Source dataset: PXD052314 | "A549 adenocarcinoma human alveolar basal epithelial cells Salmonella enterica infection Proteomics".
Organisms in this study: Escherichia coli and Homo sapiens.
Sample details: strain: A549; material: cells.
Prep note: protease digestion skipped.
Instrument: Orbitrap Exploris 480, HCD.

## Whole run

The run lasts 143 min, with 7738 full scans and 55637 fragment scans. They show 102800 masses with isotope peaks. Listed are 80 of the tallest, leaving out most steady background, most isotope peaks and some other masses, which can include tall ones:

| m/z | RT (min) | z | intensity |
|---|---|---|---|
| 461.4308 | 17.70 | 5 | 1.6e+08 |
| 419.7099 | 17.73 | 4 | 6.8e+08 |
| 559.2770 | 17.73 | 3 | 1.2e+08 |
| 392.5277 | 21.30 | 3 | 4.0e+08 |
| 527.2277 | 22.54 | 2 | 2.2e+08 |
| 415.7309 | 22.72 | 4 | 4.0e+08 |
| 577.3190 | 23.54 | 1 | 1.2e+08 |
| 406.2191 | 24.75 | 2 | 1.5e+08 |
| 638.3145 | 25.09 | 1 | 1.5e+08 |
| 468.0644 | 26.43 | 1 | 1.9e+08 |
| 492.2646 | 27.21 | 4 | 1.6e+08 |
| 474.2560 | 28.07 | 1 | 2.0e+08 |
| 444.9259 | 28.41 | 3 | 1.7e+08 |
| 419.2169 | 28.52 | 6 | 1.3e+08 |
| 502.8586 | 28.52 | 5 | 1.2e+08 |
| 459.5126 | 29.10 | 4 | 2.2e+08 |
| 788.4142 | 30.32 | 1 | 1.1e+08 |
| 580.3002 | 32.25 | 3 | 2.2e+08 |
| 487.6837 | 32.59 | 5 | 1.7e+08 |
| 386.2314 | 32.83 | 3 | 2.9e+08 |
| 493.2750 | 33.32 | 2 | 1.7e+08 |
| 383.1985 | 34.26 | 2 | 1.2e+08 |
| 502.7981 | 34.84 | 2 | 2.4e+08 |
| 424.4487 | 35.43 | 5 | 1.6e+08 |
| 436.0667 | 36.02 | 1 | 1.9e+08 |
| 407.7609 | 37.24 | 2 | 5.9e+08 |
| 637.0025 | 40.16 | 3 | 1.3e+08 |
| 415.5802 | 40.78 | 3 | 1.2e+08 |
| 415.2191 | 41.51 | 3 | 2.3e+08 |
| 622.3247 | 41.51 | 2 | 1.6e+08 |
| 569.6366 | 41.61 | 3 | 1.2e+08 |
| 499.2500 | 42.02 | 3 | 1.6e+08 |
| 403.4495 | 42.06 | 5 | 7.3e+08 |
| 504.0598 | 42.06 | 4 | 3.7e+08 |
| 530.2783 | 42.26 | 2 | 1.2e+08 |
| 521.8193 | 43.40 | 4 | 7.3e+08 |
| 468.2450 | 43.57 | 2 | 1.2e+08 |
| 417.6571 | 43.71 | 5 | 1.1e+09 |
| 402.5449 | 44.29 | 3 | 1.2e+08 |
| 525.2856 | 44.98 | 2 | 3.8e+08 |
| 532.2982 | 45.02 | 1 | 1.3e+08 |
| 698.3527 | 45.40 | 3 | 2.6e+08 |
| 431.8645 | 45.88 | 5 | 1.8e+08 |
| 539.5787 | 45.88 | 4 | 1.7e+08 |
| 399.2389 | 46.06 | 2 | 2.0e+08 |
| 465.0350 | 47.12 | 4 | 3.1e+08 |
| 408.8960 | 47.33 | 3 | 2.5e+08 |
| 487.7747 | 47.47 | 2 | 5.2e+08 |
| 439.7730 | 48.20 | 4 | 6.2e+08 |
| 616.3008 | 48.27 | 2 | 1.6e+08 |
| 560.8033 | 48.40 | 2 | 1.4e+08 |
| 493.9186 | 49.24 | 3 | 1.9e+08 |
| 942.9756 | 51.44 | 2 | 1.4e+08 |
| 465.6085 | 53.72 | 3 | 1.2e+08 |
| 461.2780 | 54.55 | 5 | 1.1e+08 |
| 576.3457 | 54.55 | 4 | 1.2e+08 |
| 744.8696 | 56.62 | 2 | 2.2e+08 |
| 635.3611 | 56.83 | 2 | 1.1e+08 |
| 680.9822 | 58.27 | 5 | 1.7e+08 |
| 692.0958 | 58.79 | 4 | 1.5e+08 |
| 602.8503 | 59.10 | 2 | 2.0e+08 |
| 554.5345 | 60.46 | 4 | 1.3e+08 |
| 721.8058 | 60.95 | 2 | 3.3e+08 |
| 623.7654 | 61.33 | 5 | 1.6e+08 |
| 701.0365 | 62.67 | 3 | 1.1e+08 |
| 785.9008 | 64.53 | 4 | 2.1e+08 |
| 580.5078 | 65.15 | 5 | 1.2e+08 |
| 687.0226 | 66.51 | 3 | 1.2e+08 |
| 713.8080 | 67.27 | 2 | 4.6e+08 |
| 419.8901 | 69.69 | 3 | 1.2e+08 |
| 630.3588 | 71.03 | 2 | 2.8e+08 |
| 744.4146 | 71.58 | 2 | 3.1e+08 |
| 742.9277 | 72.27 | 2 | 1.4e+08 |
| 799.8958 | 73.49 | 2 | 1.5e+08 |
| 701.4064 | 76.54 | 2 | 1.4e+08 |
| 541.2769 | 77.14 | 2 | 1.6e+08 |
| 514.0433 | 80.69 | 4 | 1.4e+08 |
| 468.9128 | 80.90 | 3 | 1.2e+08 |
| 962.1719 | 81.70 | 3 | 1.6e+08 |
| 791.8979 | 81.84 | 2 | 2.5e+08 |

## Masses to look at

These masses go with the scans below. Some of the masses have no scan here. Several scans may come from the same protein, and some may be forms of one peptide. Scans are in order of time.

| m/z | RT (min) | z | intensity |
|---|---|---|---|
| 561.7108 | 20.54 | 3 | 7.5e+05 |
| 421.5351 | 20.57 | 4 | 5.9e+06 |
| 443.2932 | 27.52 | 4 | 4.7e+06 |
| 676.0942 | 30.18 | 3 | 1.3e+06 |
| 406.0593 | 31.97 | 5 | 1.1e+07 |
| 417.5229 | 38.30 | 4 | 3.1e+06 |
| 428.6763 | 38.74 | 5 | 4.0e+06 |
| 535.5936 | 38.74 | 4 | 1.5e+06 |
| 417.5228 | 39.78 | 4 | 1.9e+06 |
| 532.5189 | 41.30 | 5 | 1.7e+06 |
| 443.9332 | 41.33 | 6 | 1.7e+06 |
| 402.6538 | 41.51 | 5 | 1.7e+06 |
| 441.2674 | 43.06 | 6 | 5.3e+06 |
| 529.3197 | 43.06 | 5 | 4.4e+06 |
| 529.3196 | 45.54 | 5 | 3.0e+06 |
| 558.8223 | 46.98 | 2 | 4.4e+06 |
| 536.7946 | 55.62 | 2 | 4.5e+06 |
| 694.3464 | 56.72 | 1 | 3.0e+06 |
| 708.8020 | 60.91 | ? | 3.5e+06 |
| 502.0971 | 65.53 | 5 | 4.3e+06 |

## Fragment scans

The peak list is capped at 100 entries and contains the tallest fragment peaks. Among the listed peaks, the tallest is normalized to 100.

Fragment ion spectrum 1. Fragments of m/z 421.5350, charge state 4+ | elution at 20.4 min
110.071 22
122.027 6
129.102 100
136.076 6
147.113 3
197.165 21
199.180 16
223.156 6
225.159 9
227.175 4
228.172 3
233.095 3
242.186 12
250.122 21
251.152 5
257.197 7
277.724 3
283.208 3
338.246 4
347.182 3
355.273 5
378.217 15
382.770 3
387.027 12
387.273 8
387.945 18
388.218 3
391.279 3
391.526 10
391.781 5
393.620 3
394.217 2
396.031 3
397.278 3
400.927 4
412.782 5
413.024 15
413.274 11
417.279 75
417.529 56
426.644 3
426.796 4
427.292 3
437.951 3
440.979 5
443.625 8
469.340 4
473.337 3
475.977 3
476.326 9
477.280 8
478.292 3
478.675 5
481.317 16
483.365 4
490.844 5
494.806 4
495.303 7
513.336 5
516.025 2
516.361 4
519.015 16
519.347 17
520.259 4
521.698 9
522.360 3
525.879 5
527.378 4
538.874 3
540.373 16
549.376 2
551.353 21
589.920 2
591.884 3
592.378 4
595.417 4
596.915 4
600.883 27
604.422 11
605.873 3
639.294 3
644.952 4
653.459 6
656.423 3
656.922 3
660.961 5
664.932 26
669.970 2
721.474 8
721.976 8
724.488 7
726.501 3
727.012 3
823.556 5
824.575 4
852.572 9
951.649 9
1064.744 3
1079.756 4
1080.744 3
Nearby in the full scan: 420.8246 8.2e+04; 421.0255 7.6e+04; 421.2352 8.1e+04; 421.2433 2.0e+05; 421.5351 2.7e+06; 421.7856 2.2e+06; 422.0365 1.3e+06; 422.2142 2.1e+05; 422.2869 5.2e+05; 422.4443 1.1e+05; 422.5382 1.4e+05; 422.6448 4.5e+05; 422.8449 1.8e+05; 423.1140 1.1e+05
Ranking:
1) KILKVIRKNLVKKC (prob. 0.50)
2) KILKVIRKNIVKKC (prob. 0.50)
Fragments explained for the first candidate: 122.027 = y1; 250.122 = y2; 378.217 = y3; 477.280 = y4; 494.806 = y8²⁺; 551.353 = y9²⁺; 600.883 = y10²⁺; 400.927 = y10³⁺; 664.932 = y11²⁺; 443.625 = y11³⁺; 721.474 = y12²⁺; 481.317 = y12³⁺; 519.015 = y13³⁺; 242.186 = b2; 355.273 = b3; 483.365 = b4; 653.459 = b11²⁺; 478.675 = b12³⁺; 233.095 = y2-NH3; 592.378 = y10-NH3²⁺; 656.423 = y11-NH3²⁺; 225.159 = b2-NH3; 338.246 = b3-NH3; 283.208 = b5-NH3²⁺; 538.874 = b9-NH3²⁺; 595.417 = b10-NH3²⁺; 644.952 = b11-NH3²⁺; 417.279 = precursor-NH3⁴⁺; 417.529 = precursor-NH3⁴⁺ 13C; 519.347 = y13³⁺ 13C; 656.922 = y11-NH3²⁺ 13C; 721.976 = y12²⁺ 13C

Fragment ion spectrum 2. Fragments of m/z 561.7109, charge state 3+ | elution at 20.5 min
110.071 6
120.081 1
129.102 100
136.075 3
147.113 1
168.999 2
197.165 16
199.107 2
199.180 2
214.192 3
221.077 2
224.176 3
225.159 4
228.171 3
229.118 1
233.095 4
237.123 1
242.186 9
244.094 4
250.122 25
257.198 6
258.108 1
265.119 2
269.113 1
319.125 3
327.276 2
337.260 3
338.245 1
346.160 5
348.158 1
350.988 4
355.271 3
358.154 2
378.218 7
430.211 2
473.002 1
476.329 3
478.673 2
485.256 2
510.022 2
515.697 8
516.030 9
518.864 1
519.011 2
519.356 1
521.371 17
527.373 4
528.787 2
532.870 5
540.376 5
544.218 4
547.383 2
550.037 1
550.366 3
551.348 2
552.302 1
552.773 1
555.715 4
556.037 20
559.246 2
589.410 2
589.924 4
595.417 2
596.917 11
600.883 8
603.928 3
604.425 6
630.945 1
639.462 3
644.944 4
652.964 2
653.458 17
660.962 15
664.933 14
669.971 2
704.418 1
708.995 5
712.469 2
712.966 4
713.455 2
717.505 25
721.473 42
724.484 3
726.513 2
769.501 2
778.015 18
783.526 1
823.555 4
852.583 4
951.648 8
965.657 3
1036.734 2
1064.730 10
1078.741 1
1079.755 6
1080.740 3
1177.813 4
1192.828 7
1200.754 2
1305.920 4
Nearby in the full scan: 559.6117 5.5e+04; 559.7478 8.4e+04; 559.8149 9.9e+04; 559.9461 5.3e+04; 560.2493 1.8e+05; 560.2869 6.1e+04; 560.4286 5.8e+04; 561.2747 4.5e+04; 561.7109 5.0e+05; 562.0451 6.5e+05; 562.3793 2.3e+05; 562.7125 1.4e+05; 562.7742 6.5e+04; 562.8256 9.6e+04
Ranking:
1) KILKVIRKNLVKKC (prob. 0.50)
2) KILKVIRKNIVKKC (prob. 0.50)
Fragments explained for the first candidate: 250.122 = y2; 378.218 = y3; 704.418 = y6; 551.348 = y9²⁺; 1200.754 = y10; 600.883 = y10²⁺; 664.933 = y11²⁺; 721.473 = y12²⁺; 778.015 = y13²⁺; 519.011 = y13³⁺; 242.186 = b2; 355.271 = b3; 547.383 = b9²⁺; 603.928 = b10²⁺; 1305.920 = b11; 653.458 = b11²⁺; 717.505 = b12²⁺; 233.095 = y2-NH3; 712.966 = y12-NH3²⁺; 769.501 = y13-NH3²⁺; 224.176 = b2-H2O; 225.159 = b2-NH3; 337.260 = b3-H2O; 338.245 = b3-NH3; 595.417 = b10-NH3²⁺; 644.944 = b11-NH3²⁺; 708.995 = b12-NH3²⁺; 214.192 = a2; 327.276 = a3; 555.715 = precursor-H2O³⁺; 556.037 = precursor-NH3³⁺; 228.171 = internal-KV; 257.198 = internal-KK

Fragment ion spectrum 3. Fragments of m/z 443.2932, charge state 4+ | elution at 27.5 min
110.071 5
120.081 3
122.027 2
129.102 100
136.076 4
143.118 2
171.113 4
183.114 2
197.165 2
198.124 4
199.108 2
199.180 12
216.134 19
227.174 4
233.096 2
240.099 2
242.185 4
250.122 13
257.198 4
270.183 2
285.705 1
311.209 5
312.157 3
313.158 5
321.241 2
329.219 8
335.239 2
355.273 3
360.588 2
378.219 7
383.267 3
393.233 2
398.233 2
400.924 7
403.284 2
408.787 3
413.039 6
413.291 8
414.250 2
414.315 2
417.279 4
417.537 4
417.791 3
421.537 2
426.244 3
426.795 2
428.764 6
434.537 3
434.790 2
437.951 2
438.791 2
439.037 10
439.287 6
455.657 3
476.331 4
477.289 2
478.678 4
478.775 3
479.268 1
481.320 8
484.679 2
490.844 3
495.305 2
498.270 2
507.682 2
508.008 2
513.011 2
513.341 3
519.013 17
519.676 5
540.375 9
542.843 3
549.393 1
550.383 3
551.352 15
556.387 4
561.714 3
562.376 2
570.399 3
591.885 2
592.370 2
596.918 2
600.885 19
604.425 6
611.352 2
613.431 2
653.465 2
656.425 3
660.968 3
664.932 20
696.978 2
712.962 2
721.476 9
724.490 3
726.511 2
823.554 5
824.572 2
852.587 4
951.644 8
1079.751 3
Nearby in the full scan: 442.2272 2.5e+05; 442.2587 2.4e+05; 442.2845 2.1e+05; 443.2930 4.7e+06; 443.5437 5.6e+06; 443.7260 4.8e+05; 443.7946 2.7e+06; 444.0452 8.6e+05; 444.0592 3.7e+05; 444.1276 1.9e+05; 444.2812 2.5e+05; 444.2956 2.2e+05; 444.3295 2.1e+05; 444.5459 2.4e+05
Ranking:
1) SKILKVIRKNLVKKC (prob. 0.50)
2) SKILKVIRKNIVKKC (prob. 0.50)
Fragments explained for the first candidate: 122.027 = y1; 250.122 = y2; 378.219 = y3; 477.289 = y4; 551.352 = y9²⁺; 600.885 = y10²⁺; 400.924 = y10³⁺; 664.932 = y11²⁺; 721.476 = y12²⁺; 481.320 = y12³⁺; 519.013 = y13³⁺; 561.714 = y14³⁺; 421.537 = y14⁴⁺; 216.134 = b2; 329.219 = b3; 570.399 = b5; 285.705 = b5²⁺; 335.239 = b6²⁺; 696.978 = b12²⁺; 507.682 = b13³⁺; 550.383 = b14³⁺; 233.096 = y2-NH3; 542.843 = y9-NH3²⁺; 592.370 = y10-NH3²⁺; 656.425 = y11-NH3²⁺; 712.962 = y12-NH3²⁺; 198.124 = b2-H2O; 199.108 = b2-NH3; 311.209 = b3-H2O; 383.267 = b7-NH3²⁺; 438.791 = precursor-H2O⁴⁺; 439.037 = precursor-NH3⁴⁺; 355.273 = internal-KIL; 439.287 = precursor-NH3⁴⁺ 13C

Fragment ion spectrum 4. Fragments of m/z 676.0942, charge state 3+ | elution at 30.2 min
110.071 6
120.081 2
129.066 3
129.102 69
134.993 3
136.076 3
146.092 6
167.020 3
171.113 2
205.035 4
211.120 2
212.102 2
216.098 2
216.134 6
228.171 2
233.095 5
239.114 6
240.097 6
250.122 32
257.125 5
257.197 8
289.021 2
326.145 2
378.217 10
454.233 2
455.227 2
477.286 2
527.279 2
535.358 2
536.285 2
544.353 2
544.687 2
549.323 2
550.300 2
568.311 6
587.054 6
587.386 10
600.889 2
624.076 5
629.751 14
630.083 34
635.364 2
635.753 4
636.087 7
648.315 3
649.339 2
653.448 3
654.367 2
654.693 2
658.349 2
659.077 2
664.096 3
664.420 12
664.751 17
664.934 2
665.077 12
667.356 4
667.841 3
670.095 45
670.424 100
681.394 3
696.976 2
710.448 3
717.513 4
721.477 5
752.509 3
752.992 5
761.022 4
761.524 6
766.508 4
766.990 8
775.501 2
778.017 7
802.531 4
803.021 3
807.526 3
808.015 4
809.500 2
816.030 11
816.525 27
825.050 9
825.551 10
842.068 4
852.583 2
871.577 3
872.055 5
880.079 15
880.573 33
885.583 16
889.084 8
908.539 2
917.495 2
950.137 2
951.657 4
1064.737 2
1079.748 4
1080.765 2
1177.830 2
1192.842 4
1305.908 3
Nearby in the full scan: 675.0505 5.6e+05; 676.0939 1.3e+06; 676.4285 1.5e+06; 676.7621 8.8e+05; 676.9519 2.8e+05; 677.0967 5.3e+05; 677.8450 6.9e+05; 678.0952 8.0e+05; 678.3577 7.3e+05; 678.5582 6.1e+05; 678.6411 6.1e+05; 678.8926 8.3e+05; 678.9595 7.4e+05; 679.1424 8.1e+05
Ranking:
1) QQSKILKVIRKNLVKKC (prob. 0.50)
2) QQSKILKVIRKNIVKKC (prob. 0.50)
Fragments explained for the first candidate: 250.122 = y2; 378.217 = y3; 477.286 = y4; 600.889 = y10²⁺; 664.934 = y11²⁺; 721.477 = y12²⁺; 778.017 = y13²⁺; 842.068 = y14²⁺; 885.583 = y15²⁺; 257.125 = b2; 775.501 = b13²⁺; 889.084 = b15²⁺; 233.095 = y2-NH3; 239.114 = b2-H2O; 240.097 = b2-NH3; 326.145 = b3-H2O; 455.227 = b4-NH3; 568.311 = b5-NH3; 681.394 = b6-NH3; 710.448 = b12-NH3²⁺; 766.990 = b13-NH3²⁺; 816.030 = b14-H2O²⁺; 816.525 = b14-NH3²⁺; 880.079 = b15-H2O²⁺; 880.573 = b15-NH3²⁺; 670.095 = precursor-H2O³⁺; 670.424 = precursor-NH3³⁺; 216.098 = internal-QS; 216.134 = internal-SK; 228.171 = internal-KV; 257.197 = internal-KK

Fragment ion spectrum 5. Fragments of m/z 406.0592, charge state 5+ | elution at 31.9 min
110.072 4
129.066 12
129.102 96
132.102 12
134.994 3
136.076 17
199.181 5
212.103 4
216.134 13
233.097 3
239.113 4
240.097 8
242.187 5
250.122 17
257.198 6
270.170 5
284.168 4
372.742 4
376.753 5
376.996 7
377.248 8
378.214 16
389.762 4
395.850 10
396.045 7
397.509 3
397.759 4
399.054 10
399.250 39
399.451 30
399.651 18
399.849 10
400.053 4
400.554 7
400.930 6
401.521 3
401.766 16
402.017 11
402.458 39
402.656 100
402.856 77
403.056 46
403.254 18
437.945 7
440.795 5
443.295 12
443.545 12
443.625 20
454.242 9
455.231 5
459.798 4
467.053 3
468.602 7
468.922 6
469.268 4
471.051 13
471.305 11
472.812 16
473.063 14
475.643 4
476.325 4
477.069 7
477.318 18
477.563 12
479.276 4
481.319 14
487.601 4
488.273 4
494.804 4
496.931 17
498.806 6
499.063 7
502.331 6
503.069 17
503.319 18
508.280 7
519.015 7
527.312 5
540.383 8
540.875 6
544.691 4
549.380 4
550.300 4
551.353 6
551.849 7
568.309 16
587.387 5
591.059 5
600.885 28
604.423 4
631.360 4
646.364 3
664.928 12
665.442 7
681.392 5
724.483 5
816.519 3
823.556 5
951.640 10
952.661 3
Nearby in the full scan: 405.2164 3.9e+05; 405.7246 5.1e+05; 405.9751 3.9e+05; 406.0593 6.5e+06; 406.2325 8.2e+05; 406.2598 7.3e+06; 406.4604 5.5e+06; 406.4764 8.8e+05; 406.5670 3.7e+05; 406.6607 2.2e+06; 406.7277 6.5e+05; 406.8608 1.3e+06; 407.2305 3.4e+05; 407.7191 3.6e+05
Ranking:
1) QQSKILKVIRKNLVKKC (prob. 0.50)
2) QQSKILKVIRKNIVKKC (prob. 0.50)
Fragments explained for the first candidate: 250.122 = y2; 378.214 = y3; 494.804 = y8²⁺; 551.353 = y9²⁺; 600.885 = y10²⁺; 400.930 = y10³⁺; 664.928 = y11²⁺; 443.625 = y11³⁺; 481.319 = y12³⁺; 519.015 = y13³⁺; 233.097 = y2-NH3; 239.113 = b2-H2O; 240.097 = b2-NH3; 454.242 = b4-H2O; 455.231 = b4-NH3; 568.309 = b5-NH3; 284.168 = b5-H2O²⁺; 681.392 = b6-NH3; 816.519 = b14-NH3²⁺; 402.458 = precursor-H2O⁵⁺; 402.656 = precursor-NH3⁵⁺; 399.250 = internal-RKN; 402.856 = precursor-NH3⁵⁺ 13C; 403.056 = precursor-NH3⁵⁺ 13C2; 403.254 = precursor-NH3⁵⁺ 13C3

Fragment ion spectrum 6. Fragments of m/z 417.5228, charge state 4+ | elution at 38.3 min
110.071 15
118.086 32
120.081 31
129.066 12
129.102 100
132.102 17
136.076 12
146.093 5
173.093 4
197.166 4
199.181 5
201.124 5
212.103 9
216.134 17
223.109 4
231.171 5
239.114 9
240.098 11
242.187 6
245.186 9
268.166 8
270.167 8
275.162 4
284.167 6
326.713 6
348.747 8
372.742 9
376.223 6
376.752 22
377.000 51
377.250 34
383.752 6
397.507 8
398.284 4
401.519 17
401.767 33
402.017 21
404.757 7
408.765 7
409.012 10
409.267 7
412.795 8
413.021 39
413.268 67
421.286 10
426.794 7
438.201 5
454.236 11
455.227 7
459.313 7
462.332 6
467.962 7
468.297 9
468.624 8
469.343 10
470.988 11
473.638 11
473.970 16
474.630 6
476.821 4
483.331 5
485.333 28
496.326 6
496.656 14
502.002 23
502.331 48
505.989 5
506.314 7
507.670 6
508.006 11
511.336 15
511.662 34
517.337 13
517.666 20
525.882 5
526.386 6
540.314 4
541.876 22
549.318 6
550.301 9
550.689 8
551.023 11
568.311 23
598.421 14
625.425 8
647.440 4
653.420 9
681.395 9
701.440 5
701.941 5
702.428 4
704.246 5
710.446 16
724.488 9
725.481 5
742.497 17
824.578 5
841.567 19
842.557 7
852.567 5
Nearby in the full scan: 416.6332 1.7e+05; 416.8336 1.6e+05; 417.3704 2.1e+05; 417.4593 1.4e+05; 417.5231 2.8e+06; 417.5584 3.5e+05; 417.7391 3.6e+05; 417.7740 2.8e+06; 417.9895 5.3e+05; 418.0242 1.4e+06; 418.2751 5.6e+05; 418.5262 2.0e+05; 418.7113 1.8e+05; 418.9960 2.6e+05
Ranking:
1) QQSKILKVIRKNLV (prob. 0.50)
2) QQSKILKVIRKNIV (prob. 0.50)
Fragments explained for the first candidate: 118.086 = y1; 231.171 = y2; 742.497 = y6; 841.567 = y7; 421.286 = y7²⁺; 485.333 = y8²⁺; 541.876 = y9²⁺; 598.421 = y10²⁺; 470.988 = y12³⁺; 517.337 = b13³⁺; 476.821 = y8-NH3²⁺; 239.114 = b2-H2O; 240.098 = b2-NH3; 454.236 = b4-H2O; 455.227 = b4-NH3; 568.311 = b5-NH3; 284.167 = b5-H2O²⁺; 681.395 = b6-NH3; 404.757 = b7-H2O²⁺; 653.420 = b11-NH3²⁺; 710.446 = b12-NH3²⁺; 413.021 = precursor-H2O⁴⁺; 413.268 = precursor-NH3⁴⁺; 517.666 = b13³⁺ 13C

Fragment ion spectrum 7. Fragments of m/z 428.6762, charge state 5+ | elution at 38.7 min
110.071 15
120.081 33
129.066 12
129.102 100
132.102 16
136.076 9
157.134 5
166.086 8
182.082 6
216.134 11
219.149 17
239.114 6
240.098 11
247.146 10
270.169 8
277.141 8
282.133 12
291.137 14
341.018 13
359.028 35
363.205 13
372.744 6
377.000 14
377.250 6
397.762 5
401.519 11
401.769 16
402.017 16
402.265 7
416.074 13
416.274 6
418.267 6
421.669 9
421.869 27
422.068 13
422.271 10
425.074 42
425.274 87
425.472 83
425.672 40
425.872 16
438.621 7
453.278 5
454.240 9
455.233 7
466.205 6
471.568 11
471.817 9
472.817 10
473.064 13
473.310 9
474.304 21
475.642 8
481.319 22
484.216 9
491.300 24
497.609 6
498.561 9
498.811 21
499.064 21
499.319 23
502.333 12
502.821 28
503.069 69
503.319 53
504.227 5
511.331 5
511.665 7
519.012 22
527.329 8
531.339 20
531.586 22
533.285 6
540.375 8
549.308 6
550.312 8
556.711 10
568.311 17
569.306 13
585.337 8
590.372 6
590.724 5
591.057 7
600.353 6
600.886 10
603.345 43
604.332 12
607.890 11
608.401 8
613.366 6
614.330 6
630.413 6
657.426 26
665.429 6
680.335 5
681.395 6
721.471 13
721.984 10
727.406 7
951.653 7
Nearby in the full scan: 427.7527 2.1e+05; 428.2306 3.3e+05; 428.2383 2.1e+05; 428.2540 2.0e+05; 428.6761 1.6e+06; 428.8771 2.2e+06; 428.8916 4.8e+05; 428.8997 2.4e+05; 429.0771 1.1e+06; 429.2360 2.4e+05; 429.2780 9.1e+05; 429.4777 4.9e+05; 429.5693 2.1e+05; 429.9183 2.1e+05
Ranking:
1) QQSKILKVIRKNLVKKCL (prob. 0.50)
2) QQSKILKVIRKNIVKKCL (prob. 0.50)
Fragments explained for the first candidate: 132.102 = y1; 363.205 = y3; 491.300 = y4; 590.372 = y5; 607.890 = y10²⁺; 657.426 = y11²⁺; 438.621 = y11³⁺; 721.471 = y12²⁺; 481.319 = y12³⁺; 519.012 = y13³⁺; 556.711 = y14³⁺; 585.337 = b5; 239.114 = b2-H2O; 240.098 = b2-NH3; 454.240 = b4-H2O; 568.311 = b5-NH3; 681.395 = b6-NH3; 511.331 = b9-NH3²⁺; 425.074 = precursor-H2O⁵⁺; 425.274 = precursor-NH3⁵⁺; 425.472 = precursor-NH3⁵⁺ 13C; 425.672 = precursor-NH3⁵⁺ 13C2; 425.872 = precursor-NH3⁵⁺ 13C3

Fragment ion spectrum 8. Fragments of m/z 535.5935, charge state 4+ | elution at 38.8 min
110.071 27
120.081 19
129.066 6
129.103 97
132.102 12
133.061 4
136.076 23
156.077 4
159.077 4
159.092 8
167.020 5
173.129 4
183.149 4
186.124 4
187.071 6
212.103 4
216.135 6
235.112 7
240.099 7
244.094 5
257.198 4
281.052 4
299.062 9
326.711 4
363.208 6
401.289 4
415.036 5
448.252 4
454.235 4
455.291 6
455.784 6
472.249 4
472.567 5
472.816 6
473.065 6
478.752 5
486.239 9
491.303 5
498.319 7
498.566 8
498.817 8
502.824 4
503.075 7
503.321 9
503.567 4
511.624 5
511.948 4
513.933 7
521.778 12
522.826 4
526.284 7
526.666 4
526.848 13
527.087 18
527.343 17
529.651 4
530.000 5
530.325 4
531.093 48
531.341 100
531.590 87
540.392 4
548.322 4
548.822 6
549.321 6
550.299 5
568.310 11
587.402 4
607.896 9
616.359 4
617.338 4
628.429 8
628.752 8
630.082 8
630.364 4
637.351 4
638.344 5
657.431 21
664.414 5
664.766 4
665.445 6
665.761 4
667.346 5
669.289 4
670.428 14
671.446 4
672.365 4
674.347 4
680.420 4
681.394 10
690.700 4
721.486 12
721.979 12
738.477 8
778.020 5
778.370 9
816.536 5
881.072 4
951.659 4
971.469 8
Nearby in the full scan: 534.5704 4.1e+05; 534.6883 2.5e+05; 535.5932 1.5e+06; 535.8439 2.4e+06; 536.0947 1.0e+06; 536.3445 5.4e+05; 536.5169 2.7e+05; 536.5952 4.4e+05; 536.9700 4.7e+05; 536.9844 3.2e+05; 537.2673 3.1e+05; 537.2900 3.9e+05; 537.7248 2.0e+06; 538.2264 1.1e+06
Ranking:
1) QQSKILKVIRKNLVKKCL (prob. 0.50)
2) QQSKILKVIRKNIVKKCL (prob. 0.50)
Fragments explained for the first candidate: 132.102 = y1; 235.112 = y2; 363.208 = y3; 491.303 = y4; 607.896 = y10²⁺; 657.431 = y11²⁺; 721.486 = y12²⁺; 778.020 = y13²⁺; 472.249 = b4; 240.099 = b2-NH3; 568.310 = b5-NH3; 680.420 = b6-H2O; 681.394 = b6-NH3; 531.093 = precursor-H2O⁴⁺; 531.341 = precursor-NH3⁴⁺; 531.590 = precursor-NH3⁴⁺ 13C

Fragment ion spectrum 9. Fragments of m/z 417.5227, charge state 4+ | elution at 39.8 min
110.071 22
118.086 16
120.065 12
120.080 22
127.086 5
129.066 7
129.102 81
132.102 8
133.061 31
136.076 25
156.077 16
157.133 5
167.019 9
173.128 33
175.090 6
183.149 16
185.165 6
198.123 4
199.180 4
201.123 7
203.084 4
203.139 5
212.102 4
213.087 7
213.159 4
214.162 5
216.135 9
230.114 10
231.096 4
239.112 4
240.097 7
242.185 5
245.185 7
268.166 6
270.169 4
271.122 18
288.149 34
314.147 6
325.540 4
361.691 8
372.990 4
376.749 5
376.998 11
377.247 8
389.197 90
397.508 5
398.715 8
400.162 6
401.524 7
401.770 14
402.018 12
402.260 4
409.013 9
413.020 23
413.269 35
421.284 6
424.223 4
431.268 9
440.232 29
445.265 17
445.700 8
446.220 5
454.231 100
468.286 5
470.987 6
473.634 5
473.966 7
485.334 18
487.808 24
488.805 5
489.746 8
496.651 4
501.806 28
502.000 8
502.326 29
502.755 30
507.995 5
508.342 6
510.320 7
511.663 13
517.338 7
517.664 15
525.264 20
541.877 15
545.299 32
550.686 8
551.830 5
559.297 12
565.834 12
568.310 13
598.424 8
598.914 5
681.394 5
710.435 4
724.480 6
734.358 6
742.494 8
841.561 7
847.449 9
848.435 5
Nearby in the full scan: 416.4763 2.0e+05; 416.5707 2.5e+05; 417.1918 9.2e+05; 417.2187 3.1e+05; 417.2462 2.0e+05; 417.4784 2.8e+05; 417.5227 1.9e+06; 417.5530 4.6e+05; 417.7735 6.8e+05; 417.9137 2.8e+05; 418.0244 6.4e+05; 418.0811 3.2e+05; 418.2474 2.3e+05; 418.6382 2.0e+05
Ranking:
1) QQSKILKVIRKNLV (prob. 0.45)
2) QQSKILKVIRKNIV (prob. 0.45)
Fragments explained for the first candidate: 118.086 = y1; 742.494 = y6; 841.561 = y7; 421.284 = y7²⁺; 485.334 = y8²⁺; 541.877 = y9²⁺; 598.424 = y10²⁺; 470.987 = y12³⁺; 517.338 = b13³⁺; 213.159 = y2-H2O; 239.112 = b2-H2O; 240.097 = b2-NH3; 568.310 = b5-NH3; 681.394 = b6-NH3; 710.435 = b12-NH3²⁺; 413.020 = precursor-H2O⁴⁺; 413.269 = precursor-NH3⁴⁺

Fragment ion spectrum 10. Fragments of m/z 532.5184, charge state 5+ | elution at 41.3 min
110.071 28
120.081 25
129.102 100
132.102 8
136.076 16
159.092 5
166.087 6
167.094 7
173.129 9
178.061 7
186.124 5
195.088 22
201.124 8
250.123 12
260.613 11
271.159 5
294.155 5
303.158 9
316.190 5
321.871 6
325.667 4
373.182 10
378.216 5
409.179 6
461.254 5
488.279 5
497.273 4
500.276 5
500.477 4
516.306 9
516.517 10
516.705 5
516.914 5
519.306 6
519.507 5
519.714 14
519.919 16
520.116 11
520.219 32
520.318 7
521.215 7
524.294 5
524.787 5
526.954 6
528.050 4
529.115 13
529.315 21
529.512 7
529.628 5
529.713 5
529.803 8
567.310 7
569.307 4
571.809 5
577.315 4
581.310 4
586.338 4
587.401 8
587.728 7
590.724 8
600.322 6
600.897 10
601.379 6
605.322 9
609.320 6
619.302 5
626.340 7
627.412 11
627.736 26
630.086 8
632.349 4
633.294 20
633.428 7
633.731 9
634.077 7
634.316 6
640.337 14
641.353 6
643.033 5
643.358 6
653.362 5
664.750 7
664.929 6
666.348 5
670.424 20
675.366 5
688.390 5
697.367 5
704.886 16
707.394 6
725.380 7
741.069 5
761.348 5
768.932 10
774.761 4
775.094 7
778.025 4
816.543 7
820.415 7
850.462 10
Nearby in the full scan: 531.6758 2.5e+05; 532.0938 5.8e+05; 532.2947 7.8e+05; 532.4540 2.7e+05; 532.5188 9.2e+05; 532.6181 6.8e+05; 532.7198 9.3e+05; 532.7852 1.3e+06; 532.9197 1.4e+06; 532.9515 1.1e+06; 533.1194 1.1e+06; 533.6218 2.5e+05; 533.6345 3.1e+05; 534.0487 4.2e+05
Ranking:
1) SREM[Oxidation]LQQSKILKVIRKNLVKKC (prob. 0.45)
2) SREM[Oxidation]LQQSKILKVIRKNIVKKC (prob. 0.45)
Fragments explained for the first candidate: 250.123 = y2; 378.216 = y3; 664.929 = y11²⁺; 778.025 = y13²⁺; 590.724 = y15³⁺; 373.182 = b3; 520.219 = b4; 260.613 = b4²⁺; 633.294 = b5; 761.348 = b6; 609.320 = b10²⁺; 569.307 = b5-CH4SO; 697.367 = b6-CH4SO; 600.322 = b10-H2O²⁺; 529.115 = precursor-NH3⁵⁺; 529.315 = precursor-NH3⁵⁺ 13C; 529.512 = precursor-NH3⁵⁺ 13C2; 529.713 = precursor-NH3⁵⁺ 13C3

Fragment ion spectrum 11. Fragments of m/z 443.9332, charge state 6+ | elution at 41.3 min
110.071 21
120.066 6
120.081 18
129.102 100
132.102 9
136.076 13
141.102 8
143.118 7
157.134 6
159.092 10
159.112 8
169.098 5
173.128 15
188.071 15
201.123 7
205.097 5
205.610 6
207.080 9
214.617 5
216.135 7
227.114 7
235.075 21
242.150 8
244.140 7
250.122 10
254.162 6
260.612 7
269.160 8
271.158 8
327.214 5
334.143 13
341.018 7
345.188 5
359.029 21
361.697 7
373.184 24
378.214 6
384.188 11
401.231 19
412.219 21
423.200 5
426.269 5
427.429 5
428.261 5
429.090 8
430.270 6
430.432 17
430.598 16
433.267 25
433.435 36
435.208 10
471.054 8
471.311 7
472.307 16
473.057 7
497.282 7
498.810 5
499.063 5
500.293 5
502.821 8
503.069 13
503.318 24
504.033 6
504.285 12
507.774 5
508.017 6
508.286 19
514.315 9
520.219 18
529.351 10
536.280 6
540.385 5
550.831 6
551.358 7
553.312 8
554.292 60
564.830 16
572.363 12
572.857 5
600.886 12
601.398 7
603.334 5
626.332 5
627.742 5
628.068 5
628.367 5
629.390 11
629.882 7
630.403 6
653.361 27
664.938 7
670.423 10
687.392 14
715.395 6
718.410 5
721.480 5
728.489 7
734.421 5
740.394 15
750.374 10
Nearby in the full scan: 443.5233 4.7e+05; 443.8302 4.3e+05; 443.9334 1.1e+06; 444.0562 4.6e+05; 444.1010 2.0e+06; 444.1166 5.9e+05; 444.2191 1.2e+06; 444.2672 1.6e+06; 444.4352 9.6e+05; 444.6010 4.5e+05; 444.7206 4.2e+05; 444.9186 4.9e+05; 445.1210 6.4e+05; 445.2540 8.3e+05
Ranking:
1) SREM[Oxidation]LQQSKILKVIRKNLVKKC (prob. 0.45)
2) SREM[Oxidation]LQQSKILKVIRKNIVKKC (prob. 0.45)
Fragments explained for the first candidate: 250.122 = y2; 378.214 = y3; 551.358 = y9²⁺; 600.886 = y10²⁺; 664.938 = y11²⁺; 721.480 = y12²⁺; 244.140 = b2; 373.184 = b3; 520.219 = b4; 260.612 = b4²⁺; 687.392 = y6-NH3; 227.114 = b2-NH3; 345.188 = a3; 433.267 = precursor-CH4SO⁶⁺; 433.435 = precursor-CH4SO⁶⁺ 13C

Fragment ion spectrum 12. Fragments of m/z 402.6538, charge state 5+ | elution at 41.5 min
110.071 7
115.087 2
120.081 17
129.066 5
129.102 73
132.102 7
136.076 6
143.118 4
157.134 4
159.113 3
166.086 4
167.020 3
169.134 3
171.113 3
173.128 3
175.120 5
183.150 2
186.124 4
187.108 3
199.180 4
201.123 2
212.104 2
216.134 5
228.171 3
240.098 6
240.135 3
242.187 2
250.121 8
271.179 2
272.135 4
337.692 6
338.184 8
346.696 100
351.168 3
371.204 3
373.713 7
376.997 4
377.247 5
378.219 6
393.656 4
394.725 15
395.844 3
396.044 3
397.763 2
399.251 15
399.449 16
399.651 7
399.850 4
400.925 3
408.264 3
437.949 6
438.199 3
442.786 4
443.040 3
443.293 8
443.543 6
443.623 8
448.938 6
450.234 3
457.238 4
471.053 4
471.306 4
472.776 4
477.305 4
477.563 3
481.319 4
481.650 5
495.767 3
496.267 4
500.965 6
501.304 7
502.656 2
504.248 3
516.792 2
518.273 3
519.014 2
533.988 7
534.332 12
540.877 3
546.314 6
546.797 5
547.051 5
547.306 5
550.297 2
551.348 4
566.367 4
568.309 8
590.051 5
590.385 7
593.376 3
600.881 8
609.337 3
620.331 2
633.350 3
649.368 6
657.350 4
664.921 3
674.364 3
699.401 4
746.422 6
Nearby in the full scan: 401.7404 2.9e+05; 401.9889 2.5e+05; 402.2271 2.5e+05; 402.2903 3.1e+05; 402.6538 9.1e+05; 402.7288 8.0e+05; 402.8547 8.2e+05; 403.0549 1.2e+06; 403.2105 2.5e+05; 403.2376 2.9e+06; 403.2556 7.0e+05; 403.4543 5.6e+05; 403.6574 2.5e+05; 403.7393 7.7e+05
Ranking:
1) [Gln->pyro-Glu]-QQSKILKVIRKNLVKKC (prob. 0.45)
2) [Gln->pyro-Glu]-QQSKILKVIRKNIVKKC (prob. 0.45)
Fragments explained for the first candidate: 250.121 = y2; 378.219 = y3; 551.348 = y9²⁺; 600.881 = y10²⁺; 400.925 = y10³⁺; 664.921 = y11²⁺; 443.623 = y11³⁺; 481.319 = y12³⁺; 519.014 = y13³⁺; 240.098 = b2; 568.309 = b5; 438.199 = b4-NH3; 550.297 = b5-H2O; 212.104 = a2; 399.251 = precursor-NH3⁵⁺; 399.449 = precursor-NH3⁵⁺ 13C; 399.651 = precursor-NH3⁵⁺ 13C2; 399.850 = precursor-NH3⁵⁺ 13C3; 481.650 = y12³⁺ 13C

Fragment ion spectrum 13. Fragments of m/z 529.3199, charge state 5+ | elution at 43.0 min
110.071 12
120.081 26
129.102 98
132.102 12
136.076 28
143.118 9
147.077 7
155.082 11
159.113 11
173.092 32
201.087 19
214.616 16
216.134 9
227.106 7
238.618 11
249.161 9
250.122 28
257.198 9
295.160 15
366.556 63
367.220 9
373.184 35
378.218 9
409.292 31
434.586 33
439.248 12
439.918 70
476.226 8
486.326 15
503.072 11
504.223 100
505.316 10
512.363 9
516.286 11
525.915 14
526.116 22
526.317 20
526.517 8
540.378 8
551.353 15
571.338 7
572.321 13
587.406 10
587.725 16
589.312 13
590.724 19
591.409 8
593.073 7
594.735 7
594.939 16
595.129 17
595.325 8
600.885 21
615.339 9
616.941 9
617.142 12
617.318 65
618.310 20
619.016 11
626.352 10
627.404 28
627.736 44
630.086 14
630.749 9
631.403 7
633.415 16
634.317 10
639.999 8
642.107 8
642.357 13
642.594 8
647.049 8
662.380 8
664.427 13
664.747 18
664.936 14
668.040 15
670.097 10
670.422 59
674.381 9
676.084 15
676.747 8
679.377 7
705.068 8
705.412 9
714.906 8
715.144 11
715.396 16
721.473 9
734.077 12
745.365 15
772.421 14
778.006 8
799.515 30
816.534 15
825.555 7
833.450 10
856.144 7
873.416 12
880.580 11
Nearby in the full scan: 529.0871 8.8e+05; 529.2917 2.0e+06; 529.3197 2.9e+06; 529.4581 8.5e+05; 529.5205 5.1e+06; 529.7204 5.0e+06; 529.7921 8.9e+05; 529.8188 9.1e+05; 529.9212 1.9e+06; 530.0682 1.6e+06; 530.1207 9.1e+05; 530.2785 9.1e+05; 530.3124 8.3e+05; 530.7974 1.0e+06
Ranking:
1) SREMLQQSKILKVIRKNLVKKC (prob. 0.50)
2) SREMLQQSKILKVIRKNIVKKC (prob. 0.50)
Fragments explained for the first candidate: 250.122 = y2; 378.218 = y3; 551.353 = y9²⁺; 600.885 = y10²⁺; 664.936 = y11²⁺; 721.473 = y12²⁺; 778.006 = y13²⁺; 590.724 = y15³⁺; 633.415 = y16³⁺; 676.084 = y17³⁺; 373.184 = b3; 504.223 = b4; 617.318 = b5; 745.365 = b6; 873.416 = b7; 647.049 = b16³⁺; 476.226 = a4; 589.312 = a5; 525.915 = precursor-NH3⁵⁺; 526.116 = precursor-NH3⁵⁺ 13C; 526.317 = precursor-NH3⁵⁺ 13C2; 526.517 = precursor-NH3⁵⁺ 13C3

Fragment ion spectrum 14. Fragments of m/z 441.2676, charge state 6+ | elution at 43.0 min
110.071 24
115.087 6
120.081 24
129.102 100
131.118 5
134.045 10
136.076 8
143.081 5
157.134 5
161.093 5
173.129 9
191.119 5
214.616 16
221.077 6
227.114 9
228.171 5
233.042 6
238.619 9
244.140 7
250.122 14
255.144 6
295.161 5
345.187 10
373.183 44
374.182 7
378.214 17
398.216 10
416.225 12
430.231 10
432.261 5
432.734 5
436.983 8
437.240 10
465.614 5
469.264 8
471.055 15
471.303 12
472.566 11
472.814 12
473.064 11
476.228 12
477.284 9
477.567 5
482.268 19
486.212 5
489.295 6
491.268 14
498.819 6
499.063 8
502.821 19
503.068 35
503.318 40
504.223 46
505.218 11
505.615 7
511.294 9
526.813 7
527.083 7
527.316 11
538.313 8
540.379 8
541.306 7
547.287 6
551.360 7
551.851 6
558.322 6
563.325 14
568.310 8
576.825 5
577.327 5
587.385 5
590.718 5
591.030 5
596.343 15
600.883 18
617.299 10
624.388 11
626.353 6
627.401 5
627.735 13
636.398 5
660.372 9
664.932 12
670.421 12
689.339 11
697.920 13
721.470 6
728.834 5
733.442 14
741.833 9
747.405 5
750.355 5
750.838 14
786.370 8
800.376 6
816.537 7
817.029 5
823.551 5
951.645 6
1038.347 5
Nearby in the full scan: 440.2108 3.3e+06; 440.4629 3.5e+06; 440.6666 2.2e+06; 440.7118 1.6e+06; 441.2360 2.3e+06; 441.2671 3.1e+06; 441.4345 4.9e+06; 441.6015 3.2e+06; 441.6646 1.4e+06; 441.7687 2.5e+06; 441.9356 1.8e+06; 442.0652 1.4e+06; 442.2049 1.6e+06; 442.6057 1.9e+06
Ranking:
1) SREMLQQSKILKVIRKNLVKKC (prob. 0.50)
2) SREMLQQSKILKVIRKNIVKKC (prob. 0.50)
Fragments explained for the first candidate: 250.122 = y2; 378.214 = y3; 477.284 = y4; 600.883 = y10²⁺; 664.932 = y11²⁺; 721.470 = y12²⁺; 590.718 = y15³⁺; 244.140 = b2; 373.183 = b3; 504.223 = b4; 617.299 = b5; 227.114 = b2-NH3; 486.212 = b4-H2O; 345.187 = a3; 476.228 = a4

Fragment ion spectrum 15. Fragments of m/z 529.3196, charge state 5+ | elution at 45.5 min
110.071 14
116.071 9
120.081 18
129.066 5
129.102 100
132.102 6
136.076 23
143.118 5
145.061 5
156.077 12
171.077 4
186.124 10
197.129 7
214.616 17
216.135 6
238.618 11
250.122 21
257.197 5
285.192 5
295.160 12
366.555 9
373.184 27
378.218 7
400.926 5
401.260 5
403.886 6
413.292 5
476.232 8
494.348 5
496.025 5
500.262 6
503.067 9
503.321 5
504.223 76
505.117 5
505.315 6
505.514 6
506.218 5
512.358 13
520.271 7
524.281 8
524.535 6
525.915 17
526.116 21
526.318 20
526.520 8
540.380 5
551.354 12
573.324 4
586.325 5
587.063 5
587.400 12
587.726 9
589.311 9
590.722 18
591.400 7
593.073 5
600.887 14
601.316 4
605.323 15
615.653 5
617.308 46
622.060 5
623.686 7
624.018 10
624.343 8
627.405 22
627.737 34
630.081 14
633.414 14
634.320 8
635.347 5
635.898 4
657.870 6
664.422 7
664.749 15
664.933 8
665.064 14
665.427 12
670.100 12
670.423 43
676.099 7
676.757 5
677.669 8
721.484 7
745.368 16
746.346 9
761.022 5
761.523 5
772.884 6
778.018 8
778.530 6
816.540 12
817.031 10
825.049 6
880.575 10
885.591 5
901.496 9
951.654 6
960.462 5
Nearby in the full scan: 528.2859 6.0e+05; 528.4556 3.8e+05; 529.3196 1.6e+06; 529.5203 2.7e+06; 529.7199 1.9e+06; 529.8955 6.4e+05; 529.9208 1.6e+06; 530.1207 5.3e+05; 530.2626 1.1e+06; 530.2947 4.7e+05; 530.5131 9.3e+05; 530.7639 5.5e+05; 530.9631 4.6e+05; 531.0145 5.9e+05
Ranking:
1) SREMLQQSKILKVIRKNLVKKC (prob. 0.50)
2) SREMLQQSKILKVIRKNIVKKC (prob. 0.50)
Fragments explained for the first candidate: 250.122 = y2; 378.218 = y3; 551.354 = y9²⁺; 600.887 = y10²⁺; 400.926 = y10³⁺; 664.933 = y11²⁺; 721.484 = y12²⁺; 778.018 = y13²⁺; 885.591 = y15²⁺; 590.722 = y15³⁺; 633.414 = y16³⁺; 676.099 = y17³⁺; 373.184 = b3; 504.223 = b4; 617.308 = b5; 745.368 = b6; 960.462 = b8; 601.316 = b10²⁺; 657.870 = b11²⁺; 476.232 = a4; 589.311 = a5; 525.915 = precursor-NH3⁵⁺; 401.260 = y10³⁺ 13C; 526.116 = precursor-NH3⁵⁺ 13C; 526.318 = precursor-NH3⁵⁺ 13C2; 526.520 = precursor-NH3⁵⁺ 13C3

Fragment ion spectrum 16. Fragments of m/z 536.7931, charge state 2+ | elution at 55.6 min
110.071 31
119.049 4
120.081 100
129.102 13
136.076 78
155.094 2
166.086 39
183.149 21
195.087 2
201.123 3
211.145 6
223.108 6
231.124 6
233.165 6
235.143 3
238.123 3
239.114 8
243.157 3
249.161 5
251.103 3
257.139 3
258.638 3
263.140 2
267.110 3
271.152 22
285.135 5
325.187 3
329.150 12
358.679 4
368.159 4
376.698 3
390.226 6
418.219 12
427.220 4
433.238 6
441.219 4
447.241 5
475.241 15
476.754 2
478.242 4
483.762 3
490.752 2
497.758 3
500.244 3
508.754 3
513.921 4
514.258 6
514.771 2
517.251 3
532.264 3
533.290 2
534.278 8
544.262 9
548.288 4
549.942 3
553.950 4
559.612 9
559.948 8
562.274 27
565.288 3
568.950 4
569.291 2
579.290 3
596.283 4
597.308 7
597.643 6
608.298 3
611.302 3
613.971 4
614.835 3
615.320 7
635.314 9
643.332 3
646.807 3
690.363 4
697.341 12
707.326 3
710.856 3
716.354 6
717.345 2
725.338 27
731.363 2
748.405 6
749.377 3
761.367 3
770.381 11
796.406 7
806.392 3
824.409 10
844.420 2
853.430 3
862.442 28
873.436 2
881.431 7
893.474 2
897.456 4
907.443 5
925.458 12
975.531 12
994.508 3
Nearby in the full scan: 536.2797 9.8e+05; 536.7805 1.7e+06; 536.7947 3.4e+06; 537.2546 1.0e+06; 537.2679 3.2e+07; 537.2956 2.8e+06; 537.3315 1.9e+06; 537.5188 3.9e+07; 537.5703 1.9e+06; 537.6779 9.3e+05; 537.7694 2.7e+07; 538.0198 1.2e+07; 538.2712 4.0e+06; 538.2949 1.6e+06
Ranking:
1) PLNISREML (prob. 0.85)
Peaks accounted for: 263.140 = y2; 548.288 = y4; 635.314 = y5; 748.405 = y6; 862.442 = y7; 975.531 = y8; 211.145 = b2; 325.187 = b3; 183.149 = a2
Looks chimeric with: RNFGSYVTHETKHFIYF/4 at m/z 537.27, with 166.086 = y1; 271.152 = b2; 329.150 = y2; 418.219 = b3; 475.241 = b4; 562.274 = b5; 725.338 = b6; 824.409 = b7; 925.458 = b8

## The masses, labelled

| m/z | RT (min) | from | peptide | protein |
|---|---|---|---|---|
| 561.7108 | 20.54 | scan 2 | KILKVIRKNLVKKC (I or L uncertain) | HSP90AB1 (or a close relative) |
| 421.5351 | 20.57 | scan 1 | KILKVIRKNLVKKC (I or L uncertain) | HSP90AB1 (or a close relative) |
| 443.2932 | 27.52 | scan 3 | SKILKVIRKNLVKKC (I or L uncertain) | HSP90AB1 (or a close relative) |
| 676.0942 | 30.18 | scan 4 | QQSKILKVIRKNLVKKC (I or L uncertain) | HSP90AB1 (or a close relative) |
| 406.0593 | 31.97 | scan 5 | QQSKILKVIRKNLVKKC (I or L uncertain) | HSP90AB1 (or a close relative) |
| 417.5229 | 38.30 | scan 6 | QQSKILKVIRKNLV (I or L uncertain) | HSP90AB1 (or a close relative) |
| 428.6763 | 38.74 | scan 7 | QQSKILKVIRKNLVKKCL (I or L uncertain) | HSP90AB1 (or a close relative) |
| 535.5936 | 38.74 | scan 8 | QQSKILKVIRKNLVKKCL (I or L uncertain) | HSP90AB1 (or a close relative) |
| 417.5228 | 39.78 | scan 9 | QQSKILKVIRKNLV (I or L uncertain) | HSP90AB1 (or a close relative) |
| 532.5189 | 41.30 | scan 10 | SREM[Oxidation]LQQSKILKVIRKNLVKKC (I or L uncertain) | HSP90AB1 (or a close relative) |
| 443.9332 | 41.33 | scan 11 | SREM[Oxidation]LQQSKILKVIRKNLVKKC (I or L uncertain) | HSP90AB1 (or a close relative) |
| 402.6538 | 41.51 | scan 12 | [Gln->pyro-Glu]-QQSKILKVIRKNLVKKC (I or L uncertain) | HSP90AB1 (or a close relative) |
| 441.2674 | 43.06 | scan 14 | SREMLQQSKILKVIRKNLVKKC (I or L uncertain) | HSP90AB1 (or a close relative) |
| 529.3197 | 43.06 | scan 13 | SREMLQQSKILKVIRKNLVKKC (I or L uncertain) | HSP90AB1 (or a close relative) |
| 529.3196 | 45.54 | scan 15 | SREMLQQSKILKVIRKNLVKKC (I or L uncertain) | HSP90AB1 (or a close relative) |
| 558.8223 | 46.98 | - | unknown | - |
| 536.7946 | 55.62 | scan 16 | PLNISREML | HSP90AB1 (or a close relative) |
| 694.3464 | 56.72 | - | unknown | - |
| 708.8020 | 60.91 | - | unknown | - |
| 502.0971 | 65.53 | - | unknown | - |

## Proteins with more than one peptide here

- Scans 1, 2, 3, 4, 5, 6, 7, 8, 9, 10, 11, 12, 13, 14, 15 and 16: 7 peptides of Heat shock protein HSP 90-beta (HSP90AB1, P08238). These scans cover residues 387-413 of its 724 residues. Each could also come from a close relative.